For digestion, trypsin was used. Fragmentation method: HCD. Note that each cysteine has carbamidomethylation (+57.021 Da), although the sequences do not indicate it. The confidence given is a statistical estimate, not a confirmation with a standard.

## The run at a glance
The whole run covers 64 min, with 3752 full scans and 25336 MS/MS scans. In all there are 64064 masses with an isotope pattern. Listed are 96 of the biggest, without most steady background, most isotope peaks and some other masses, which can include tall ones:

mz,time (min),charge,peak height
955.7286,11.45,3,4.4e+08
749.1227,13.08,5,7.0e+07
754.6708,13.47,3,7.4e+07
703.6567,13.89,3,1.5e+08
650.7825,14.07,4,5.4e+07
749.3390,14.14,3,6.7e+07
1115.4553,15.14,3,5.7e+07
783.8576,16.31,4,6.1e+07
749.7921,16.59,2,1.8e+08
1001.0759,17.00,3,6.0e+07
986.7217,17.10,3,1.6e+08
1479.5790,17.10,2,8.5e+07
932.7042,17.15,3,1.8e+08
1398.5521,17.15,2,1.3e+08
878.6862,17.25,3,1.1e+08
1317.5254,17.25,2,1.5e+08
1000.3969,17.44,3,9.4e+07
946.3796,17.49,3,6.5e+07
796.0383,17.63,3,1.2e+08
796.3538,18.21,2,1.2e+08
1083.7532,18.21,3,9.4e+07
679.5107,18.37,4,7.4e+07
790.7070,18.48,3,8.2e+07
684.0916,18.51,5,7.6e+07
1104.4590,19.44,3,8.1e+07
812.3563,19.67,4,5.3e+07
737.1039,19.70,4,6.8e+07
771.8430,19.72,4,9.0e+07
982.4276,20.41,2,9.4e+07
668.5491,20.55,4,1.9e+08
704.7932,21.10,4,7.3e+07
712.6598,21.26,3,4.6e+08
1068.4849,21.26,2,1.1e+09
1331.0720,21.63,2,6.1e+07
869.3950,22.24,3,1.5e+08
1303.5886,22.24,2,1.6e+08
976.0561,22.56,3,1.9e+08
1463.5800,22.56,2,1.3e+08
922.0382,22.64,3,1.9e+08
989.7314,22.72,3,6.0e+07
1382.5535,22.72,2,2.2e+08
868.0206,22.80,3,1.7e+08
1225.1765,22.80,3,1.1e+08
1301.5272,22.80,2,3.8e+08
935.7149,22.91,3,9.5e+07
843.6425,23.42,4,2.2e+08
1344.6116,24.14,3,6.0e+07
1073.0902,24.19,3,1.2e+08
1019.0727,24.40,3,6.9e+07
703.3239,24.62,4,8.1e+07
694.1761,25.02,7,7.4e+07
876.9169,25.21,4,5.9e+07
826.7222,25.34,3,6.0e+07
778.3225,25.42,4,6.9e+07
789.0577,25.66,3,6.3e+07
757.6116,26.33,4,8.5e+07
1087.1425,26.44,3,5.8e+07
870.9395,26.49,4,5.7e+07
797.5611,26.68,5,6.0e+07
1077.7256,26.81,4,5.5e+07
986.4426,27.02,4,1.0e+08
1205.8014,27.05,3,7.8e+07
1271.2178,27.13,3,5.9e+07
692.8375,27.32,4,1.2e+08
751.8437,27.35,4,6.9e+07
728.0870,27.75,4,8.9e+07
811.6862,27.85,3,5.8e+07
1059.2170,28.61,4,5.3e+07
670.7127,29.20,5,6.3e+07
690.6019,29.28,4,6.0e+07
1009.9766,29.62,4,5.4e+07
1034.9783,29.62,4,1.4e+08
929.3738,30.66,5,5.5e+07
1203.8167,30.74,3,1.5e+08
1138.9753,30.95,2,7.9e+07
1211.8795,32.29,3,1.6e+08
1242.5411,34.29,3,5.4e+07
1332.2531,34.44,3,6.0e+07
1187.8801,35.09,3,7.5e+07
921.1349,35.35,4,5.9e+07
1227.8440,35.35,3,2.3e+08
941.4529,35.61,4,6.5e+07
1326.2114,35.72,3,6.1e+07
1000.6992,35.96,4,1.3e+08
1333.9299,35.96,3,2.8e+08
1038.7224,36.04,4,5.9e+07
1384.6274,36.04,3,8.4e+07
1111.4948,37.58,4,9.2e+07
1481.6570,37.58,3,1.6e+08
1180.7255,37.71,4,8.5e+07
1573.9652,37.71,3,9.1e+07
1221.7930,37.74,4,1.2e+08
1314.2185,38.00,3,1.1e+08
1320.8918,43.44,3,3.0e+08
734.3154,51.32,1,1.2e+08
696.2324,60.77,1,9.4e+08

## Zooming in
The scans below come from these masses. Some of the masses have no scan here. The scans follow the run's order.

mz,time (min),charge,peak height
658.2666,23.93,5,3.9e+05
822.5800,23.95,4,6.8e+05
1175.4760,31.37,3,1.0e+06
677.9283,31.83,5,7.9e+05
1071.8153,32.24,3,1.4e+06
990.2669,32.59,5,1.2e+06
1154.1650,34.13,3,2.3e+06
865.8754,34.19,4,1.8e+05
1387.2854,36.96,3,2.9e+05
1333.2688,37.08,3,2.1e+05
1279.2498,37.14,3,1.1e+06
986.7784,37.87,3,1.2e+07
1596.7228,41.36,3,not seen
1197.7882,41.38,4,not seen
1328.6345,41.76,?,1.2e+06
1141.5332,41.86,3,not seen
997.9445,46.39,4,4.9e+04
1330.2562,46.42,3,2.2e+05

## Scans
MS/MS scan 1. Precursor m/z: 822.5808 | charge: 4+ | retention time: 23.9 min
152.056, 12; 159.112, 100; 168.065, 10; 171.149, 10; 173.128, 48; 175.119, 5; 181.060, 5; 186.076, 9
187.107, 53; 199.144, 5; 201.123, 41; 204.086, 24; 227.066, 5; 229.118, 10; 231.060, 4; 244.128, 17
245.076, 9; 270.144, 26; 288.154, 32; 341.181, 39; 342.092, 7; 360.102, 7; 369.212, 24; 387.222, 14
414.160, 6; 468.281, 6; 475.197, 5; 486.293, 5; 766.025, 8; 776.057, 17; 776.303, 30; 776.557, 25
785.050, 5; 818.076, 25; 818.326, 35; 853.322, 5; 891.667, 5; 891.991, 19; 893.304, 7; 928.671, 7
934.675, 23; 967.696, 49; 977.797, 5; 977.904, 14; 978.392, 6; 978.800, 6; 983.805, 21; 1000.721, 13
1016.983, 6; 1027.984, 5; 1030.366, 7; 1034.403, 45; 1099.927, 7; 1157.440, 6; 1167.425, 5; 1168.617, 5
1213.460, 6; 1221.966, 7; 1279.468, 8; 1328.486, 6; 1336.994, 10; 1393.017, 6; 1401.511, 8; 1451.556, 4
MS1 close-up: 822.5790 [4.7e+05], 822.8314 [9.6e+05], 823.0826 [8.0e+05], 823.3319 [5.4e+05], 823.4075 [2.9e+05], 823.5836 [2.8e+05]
Peaks accounted for:
893.304 y9
1030.366 y10
1167.425 y11
977.904 y18^2+
1099.927 y20^2+
1157.440 y21^2+
1221.966 y22^2+
1279.468 y23^2+
853.322 y23^3+
1336.994 y24^2+
891.667 y24^3+
1401.511 y25^2+
934.675 y25^3+
967.696 y26^3+
1000.721 y27^3+
1034.403 y28^3+
776.057 y28^4+
187.107 b2
288.154 b3
387.222 b4
486.293 b5
270.144 b3-18
369.212 b4-18
468.281 b5-18
159.112 a2
818.076 parent-18^4+
818.326 parent-17^4+
171.149 internal VV-28
173.128 internal VT-28
199.144 internal VV
201.123 internal VT
227.066 internal ED-18
229.118 internal VE
231.060 internal DD
245.076 internal ED
342.092 internal EDD-18
360.102 internal EDD
776.303 y28^4+ M+1
776.557 y28^4+ M+2
Possible identities:
* SVTVVEDDEDEDGDDLLHHHHGSHCSSSGD, strong

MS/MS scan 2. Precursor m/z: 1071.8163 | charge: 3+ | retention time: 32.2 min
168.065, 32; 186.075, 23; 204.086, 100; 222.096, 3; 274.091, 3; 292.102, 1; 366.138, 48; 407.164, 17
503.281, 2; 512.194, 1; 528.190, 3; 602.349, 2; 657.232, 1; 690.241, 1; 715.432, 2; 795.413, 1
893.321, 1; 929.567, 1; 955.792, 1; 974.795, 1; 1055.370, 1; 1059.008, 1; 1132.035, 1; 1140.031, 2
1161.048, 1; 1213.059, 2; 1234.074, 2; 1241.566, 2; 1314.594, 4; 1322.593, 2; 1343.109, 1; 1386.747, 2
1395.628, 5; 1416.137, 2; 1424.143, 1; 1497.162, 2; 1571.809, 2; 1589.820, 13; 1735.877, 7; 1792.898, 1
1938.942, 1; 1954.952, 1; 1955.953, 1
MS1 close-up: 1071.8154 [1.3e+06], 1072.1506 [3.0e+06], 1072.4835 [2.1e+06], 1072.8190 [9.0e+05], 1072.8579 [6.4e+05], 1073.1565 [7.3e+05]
Peaks accounted for:
503.281 y4
602.349 y5
715.432 y6
929.567 y8
168.065 HexNAc-2H2O
186.075 HexNAc-H2O
204.086 HexNAc
366.138 HexHexNAc
528.190 Hex2HexNAc
795.413 Y1^2+
1059.008 Y4^2+
1140.031 Y5^2+
1386.747 Y0
1589.820 Y1
1792.898 Y2
1954.952 Y3
1955.953 Y3 M+1
Possible identities:
* EVNDTLLVNELK with an N-glycan of about 1826 Da, composition not settled, taking the precursor as the M+1 isotope peak, strong

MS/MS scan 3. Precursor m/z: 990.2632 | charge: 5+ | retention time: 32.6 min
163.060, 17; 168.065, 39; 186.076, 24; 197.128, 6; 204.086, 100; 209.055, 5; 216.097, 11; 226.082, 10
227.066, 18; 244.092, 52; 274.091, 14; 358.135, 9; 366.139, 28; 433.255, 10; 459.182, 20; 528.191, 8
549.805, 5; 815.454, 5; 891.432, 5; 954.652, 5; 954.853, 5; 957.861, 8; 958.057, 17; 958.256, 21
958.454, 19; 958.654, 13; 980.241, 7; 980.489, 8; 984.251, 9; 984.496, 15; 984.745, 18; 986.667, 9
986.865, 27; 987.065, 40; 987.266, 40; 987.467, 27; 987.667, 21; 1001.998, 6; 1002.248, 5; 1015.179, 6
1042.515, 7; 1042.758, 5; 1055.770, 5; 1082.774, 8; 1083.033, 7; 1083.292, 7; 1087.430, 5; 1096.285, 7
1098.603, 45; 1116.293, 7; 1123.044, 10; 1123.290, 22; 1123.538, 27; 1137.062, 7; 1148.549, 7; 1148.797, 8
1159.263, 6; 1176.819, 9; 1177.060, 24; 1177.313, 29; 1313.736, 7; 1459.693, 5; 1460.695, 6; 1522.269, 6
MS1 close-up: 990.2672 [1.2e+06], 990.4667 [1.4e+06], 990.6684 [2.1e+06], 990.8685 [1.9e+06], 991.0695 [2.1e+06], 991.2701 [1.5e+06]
Peaks accounted for: -
Possible identities: no peptide assigned

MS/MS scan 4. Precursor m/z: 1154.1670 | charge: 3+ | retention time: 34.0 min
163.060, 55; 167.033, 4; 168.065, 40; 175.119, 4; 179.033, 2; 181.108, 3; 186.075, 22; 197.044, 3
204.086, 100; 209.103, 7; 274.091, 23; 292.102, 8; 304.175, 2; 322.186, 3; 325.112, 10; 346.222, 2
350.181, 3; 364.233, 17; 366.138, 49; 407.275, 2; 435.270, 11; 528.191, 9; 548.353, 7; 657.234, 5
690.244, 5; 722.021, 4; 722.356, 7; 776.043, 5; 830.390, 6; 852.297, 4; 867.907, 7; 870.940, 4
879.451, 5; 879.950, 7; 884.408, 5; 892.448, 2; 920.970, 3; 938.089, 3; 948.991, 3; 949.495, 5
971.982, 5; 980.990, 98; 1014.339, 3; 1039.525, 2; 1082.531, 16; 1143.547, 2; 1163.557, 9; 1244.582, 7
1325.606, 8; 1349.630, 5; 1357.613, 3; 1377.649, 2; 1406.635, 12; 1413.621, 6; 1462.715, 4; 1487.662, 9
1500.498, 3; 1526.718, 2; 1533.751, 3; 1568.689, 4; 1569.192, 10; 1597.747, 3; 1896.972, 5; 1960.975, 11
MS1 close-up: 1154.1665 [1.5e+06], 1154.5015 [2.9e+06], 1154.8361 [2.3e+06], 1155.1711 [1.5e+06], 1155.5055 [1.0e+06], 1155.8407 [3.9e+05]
Peaks accounted for:
175.119 y1
364.233 b3
435.270 b4
548.353 b5
892.448 b9
1039.525 b10
1377.649 y13-17
346.222 b3-18
407.275 a4
168.065 HexNAc-2H2O
186.075 HexNAc-H2O
204.086 HexNAc
366.138 HexHexNAc
528.191 Hex2HexNAc
722.021 Y2^3+
776.043 Y3^3+
879.451 Y0^2+
980.990 Y1^2+
1082.531 Y2^2+
1163.557 Y3^2+
1244.582 Y4^2+
1325.606 Y5^2+
1960.975 Y1
181.108 internal HA-28
209.103 internal HA
322.186 internal LHA
722.356 Y2^3+ M+1
879.950 Y0^2+ M+1
Possible identities:
* LLHALGGDDFLGM(+15.99)LNR plus an N-glycan near 1703 Da; its composition is open, strong

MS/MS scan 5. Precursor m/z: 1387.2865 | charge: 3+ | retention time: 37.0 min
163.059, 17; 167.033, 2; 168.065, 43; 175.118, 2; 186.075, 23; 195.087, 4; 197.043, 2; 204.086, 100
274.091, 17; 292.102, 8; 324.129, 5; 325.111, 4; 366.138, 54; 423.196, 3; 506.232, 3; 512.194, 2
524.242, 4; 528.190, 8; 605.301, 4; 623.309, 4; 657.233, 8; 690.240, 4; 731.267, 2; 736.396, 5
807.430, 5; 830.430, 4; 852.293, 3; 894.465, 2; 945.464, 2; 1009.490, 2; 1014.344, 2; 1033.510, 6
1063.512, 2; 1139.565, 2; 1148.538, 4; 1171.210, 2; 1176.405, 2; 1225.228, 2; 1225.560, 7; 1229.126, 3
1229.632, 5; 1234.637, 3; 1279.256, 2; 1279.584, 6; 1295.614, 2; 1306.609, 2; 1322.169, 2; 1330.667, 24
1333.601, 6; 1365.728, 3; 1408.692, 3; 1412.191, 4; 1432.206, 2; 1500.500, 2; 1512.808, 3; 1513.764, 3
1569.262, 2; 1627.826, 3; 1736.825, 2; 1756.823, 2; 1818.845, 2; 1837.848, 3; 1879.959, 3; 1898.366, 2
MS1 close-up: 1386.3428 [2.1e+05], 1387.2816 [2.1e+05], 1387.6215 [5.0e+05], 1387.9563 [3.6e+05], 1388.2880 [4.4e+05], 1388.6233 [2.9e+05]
Peaks accounted for:
830.430 y8
945.464 y9
195.087 b2
324.129 b3
423.196 b4
524.242 b5
623.309 b6
736.396 b7
807.430 b8
894.465 b9
1139.565 b12
1365.728 b14
1512.808 b15
1627.826 b16
506.232 b5-18
605.301 b6-18
1234.637 b13-18
168.065 HexNAc-2H2O
186.075 HexNAc-H2O
204.086 HexNAc
366.138 HexHexNAc
528.190 Hex2HexNAc
1229.126 Y0^2+
1330.667 Y1^2+
1432.206 Y2^2+
1229.632 Y0^2+ M+1
Possible identities:
* GHEVTVLASSASILFDPNNSSALK plus an N-glycan near 1703 Da; its composition is open, strong

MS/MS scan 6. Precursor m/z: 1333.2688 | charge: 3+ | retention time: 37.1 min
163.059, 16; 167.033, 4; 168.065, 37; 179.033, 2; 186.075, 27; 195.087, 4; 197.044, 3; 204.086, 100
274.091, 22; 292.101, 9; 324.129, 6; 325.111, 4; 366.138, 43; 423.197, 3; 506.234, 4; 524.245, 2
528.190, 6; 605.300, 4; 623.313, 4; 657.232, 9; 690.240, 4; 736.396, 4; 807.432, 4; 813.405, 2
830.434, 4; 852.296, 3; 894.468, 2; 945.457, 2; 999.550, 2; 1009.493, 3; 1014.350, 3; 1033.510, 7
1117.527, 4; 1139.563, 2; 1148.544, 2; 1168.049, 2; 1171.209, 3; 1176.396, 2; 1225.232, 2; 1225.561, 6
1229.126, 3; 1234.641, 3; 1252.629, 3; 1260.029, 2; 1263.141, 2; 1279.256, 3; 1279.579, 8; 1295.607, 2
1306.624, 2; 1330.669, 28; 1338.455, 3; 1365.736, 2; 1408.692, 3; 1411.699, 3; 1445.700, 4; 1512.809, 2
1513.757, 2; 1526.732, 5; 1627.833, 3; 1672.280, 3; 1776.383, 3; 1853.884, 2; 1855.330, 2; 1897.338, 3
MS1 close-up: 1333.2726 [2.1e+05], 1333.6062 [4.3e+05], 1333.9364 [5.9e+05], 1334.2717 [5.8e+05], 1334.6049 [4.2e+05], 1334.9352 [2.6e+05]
Peaks accounted for:
830.434 y8
945.457 y9
195.087 b2
324.129 b3
423.197 b4
524.245 b5
623.313 b6
736.396 b7
807.432 b8
894.468 b9
1139.563 b12
1365.736 b14
1512.809 b15
1627.833 b16
813.405 y8-17
506.234 b5-18
605.300 b6-18
1234.641 b13-18
168.065 HexNAc-2H2O
186.075 HexNAc-H2O
204.086 HexNAc
366.138 HexHexNAc
528.190 Hex2HexNAc
1229.126 Y0^2+
1330.669 Y1^2+
Possible identities:
* GHEVTVLASSASILFDPNNSSALK with an N-glycan of about 1541 Da, composition not settled, strong

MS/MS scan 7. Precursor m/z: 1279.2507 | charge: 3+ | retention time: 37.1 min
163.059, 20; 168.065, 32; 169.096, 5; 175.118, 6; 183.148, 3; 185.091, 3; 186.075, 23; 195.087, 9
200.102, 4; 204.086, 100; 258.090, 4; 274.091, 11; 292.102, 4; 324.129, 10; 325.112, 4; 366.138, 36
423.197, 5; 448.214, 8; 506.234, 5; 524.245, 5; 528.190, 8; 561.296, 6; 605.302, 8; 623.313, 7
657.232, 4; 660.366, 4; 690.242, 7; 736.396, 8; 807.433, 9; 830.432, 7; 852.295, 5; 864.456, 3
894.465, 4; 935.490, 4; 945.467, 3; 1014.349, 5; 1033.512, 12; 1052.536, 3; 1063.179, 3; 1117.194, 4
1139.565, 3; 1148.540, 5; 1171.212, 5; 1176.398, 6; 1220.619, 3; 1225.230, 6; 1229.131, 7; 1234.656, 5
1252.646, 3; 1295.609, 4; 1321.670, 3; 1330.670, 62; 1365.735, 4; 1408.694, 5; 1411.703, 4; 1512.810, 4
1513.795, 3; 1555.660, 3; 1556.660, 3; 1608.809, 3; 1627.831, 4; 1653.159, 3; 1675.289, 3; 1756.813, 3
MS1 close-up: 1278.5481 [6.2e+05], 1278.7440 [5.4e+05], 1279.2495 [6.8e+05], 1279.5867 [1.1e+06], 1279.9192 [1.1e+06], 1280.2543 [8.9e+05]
Peaks accounted for:
830.432 y8
945.467 y9
195.087 b2
324.129 b3
423.197 b4
524.245 b5
623.313 b6
736.396 b7
807.433 b8
894.465 b9
1052.536 b11
1139.565 b12
1252.646 b13
1365.735 b14
1512.810 b15
1627.831 b16
506.234 b5-18
605.302 b6-18
168.065 HexNAc-2H2O
186.075 HexNAc-H2O
204.086 HexNAc
366.138 HexHexNAc
528.190 Hex2HexNAc
1063.179 Y4^3+
1117.194 Y5^3+
1229.131 Y0^2+
1330.670 Y1^2+
1675.289 Y5^2+
Possible identities:
* GHEVTVLASSASILFDPNNSSALK carrying about 1378 Da of N-glycan of unsettled composition, strong

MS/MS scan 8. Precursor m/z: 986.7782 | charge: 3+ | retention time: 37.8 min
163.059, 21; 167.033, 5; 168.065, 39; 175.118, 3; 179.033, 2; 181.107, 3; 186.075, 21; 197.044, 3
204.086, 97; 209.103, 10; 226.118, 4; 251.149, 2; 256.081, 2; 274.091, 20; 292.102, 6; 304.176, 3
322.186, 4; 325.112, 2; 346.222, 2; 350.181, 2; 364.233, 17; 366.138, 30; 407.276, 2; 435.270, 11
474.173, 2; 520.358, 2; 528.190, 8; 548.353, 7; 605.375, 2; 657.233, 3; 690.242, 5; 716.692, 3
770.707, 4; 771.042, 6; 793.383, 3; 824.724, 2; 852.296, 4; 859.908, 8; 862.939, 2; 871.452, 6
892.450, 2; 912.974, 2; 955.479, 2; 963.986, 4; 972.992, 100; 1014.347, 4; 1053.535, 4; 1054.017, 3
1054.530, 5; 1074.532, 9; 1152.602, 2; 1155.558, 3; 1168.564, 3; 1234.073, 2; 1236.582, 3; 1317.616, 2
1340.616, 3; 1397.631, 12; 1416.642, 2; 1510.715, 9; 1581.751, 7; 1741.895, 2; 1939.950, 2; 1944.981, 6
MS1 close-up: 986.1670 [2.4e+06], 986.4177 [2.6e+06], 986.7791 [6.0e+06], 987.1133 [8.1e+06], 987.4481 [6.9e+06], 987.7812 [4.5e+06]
Peaks accounted for:
175.118 y1
364.233 b3
435.270 b4
548.353 b5
605.375 b6
892.450 b9
1152.602 b11
346.222 b3-18
407.276 a4
520.358 a5
168.065 HexNAc-2H2O
186.075 HexNAc-H2O
204.086 HexNAc
366.138 HexHexNAc
528.190 Hex2HexNAc
716.692 Y2^3+
770.707 Y3^3+
824.724 Y4^3+
871.452 Y0^2+
972.992 Y1^2+
1074.532 Y2^2+
1155.558 Y3^2+
1236.582 Y4^2+
1317.616 Y5^2+
1741.895 Y0
1944.981 Y1
181.107 internal HA-28
209.103 internal HA
251.149 internal LH
322.186 internal LHA
771.042 Y3^3+ M+1
Possible identities:
* LLHALGGDDFLGMLNR carrying about 1216 Da of N-glycan of unsettled composition, strong

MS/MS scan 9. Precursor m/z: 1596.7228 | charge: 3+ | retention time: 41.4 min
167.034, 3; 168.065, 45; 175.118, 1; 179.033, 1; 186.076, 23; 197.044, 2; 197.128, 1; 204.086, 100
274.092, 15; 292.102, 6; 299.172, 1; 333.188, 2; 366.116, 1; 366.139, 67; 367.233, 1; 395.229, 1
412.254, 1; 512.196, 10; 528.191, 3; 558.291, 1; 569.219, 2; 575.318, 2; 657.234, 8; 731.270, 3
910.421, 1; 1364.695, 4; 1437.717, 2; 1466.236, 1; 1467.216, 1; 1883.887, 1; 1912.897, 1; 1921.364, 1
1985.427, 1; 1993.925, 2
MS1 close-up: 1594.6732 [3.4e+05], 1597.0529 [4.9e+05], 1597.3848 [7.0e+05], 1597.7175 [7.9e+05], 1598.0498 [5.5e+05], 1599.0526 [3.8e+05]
Peaks accounted for:
175.118 y1
333.188 y3
299.172 b3
412.254 b4
575.318 b5
395.229 b4-17
558.291 b5-17
168.065 HexNAc-2H2O
186.076 HexNAc-H2O
204.086 HexNAc
274.092 NeuAc-H2O
292.102 NeuAc
366.139 HexHexNAc
512.196 HexHexNAcFuc
528.191 Hex2HexNAc
657.234 HexHexNAcNeuAc
1364.695 Y1^2+
1437.717 Y1+Fuc^2+
1466.236 Y2^2+
197.128 internal PV
Possible identities:
* QIGLYPVLVIDSSGYVNPNYTGR carrying about 2263 Da of N-glycan of unsettled composition, strong

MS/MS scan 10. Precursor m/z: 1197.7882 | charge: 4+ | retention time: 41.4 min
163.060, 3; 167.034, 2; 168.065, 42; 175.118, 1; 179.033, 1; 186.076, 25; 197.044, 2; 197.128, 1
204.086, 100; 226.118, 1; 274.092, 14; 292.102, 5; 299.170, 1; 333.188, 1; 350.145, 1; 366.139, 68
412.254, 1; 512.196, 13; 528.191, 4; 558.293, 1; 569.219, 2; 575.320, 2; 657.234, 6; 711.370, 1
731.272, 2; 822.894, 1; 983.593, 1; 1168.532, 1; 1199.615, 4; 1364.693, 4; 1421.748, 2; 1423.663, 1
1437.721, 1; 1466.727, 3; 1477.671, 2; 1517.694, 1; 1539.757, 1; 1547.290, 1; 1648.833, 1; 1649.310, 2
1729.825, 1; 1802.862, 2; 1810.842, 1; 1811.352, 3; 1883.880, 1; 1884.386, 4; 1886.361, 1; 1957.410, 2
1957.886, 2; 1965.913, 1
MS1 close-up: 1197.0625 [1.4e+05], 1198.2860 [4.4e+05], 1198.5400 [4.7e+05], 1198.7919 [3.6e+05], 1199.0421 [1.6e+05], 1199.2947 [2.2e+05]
Peaks accounted for:
175.118 y1
333.188 y3
299.170 b3
412.254 b4
575.320 b5
983.593 b9
558.293 b5-17
168.065 HexNAc-2H2O
186.076 HexNAc-H2O
204.086 HexNAc
274.092 NeuAc-H2O
292.102 NeuAc
366.139 HexHexNAc
512.196 HexHexNAcFuc
528.191 Hex2HexNAc
657.234 HexHexNAcNeuAc
1364.693 Y1^2+
1437.721 Y1+Fuc^2+
197.128 internal PV
Possible identities:
* QIGLYPVLVIDSSGYVNPN(+2262.81)YTGR, strong

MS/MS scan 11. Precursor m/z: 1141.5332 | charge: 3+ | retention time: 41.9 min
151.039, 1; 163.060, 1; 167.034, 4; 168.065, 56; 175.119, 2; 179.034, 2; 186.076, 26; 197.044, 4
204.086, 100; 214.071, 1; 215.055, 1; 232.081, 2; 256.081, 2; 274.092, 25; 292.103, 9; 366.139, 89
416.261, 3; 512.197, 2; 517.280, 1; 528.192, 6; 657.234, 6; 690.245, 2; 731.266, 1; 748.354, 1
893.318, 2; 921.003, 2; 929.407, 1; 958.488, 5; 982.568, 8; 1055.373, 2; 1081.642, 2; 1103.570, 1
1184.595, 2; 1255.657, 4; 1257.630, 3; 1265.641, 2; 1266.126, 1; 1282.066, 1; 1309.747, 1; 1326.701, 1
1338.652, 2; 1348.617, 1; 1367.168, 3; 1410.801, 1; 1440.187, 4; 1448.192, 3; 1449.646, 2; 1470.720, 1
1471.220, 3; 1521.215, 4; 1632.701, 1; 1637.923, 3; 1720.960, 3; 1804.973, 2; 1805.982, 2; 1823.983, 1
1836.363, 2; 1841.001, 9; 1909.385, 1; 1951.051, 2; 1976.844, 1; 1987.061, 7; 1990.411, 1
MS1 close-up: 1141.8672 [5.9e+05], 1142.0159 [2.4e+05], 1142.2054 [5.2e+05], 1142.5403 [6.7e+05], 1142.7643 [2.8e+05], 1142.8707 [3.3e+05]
Peaks accounted for:
175.119 y1
416.261 y3
982.568 y8
1081.642 y9
1309.747 y11
1410.801 y12
168.065 HexNAc-2H2O
186.076 HexNAc-H2O
204.086 HexNAc
366.139 HexHexNAc
528.192 Hex2HexNAc
921.003 Y1^2+
1103.570 Y3^2+
1184.595 Y4^2+
1637.923 Y0
1841.001 Y1
Possible identities:
* NLTEVVPQLLDQLR, glycosylated (about 1785 Da of glycan, composition uncertain), strong

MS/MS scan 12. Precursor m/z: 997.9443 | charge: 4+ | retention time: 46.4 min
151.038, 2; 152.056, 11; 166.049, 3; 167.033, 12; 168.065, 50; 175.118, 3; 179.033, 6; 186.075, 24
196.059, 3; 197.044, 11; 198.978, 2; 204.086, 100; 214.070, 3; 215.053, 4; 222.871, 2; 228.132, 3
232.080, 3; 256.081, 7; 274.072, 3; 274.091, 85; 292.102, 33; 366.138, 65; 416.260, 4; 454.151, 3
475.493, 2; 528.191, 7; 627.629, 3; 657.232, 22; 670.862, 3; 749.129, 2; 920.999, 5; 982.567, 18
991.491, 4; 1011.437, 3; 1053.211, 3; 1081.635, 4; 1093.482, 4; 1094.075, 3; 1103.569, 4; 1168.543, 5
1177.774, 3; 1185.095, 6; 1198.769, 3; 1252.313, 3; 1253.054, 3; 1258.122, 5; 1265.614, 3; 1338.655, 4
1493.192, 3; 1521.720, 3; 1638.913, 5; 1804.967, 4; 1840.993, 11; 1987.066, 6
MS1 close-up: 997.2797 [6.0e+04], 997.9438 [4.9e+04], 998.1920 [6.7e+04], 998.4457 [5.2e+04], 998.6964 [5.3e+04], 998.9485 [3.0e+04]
Peaks accounted for:
175.118 y1
416.260 y3
982.567 y8
1081.635 y9
228.132 b2
168.065 HexNAc-2H2O
186.075 HexNAc-H2O
204.086 HexNAc
274.091 NeuAc-H2O
292.102 NeuAc
366.138 HexHexNAc
528.191 Hex2HexNAc
657.232 HexHexNAcNeuAc
920.999 Y1^2+
1103.569 Y3^2+
1265.614 Y5^2+
1840.993 Y1
1987.066 Y1+Fuc
Possible identities:
* N(+2350.83)LTEVVPQLLDQLR, strong

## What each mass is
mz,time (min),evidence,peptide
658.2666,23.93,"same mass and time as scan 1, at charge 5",SVTVVEDDEDEDGDDLLHHHHGSHCSSSGD
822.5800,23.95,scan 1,SVTVVEDDEDEDGDDLLHHHHGSHCSSSGD
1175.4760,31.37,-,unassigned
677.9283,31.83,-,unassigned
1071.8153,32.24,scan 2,"EVNDTLLVNELK with an N-glycan of about 1826 Da, composition not settled, taking the precursor as the M+1 isotope peak"
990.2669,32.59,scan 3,unassigned
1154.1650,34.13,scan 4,"LLHALGGDDFLGM(+15.99)LNR with an N-glycan of about 1703 Da, composition not settled"
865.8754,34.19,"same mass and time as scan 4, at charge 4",LLHALGGDDFLGM(+15.99)LNR carrying about 1703 Da of N-glycan of unsettled composition
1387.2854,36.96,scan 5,"GHEVTVLASSASILFDPNNSSALK, glycosylated (about 1703 Da of glycan, composition uncertain)"
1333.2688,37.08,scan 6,"GHEVTVLASSASILFDPNNSSALK with an N-glycan of about 1541 Da, composition not settled"
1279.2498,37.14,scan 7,"GHEVTVLASSASILFDPNNSSALK with an N-glycan of about 1378 Da, composition not settled"
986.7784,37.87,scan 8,LLHALGGDDFLGMLNR plus an N-glycan near 1216 Da; its composition is open
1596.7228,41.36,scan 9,"QIGLYPVLVIDSSGYVNPNYTGR with an N-glycan of about 2263 Da, composition not settled"
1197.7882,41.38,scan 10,QIGLYPVLVIDSSGYVNPN(+2262.81)YTGR
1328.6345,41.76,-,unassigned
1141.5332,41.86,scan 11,NLTEVVPQLLDQLR carrying about 1785 Da of N-glycan of unsettled composition
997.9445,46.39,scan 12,N(+2350.83)LTEVVPQLLDQLR
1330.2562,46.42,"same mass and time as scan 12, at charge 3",N(+2350.83)LTEVVPQLLDQLR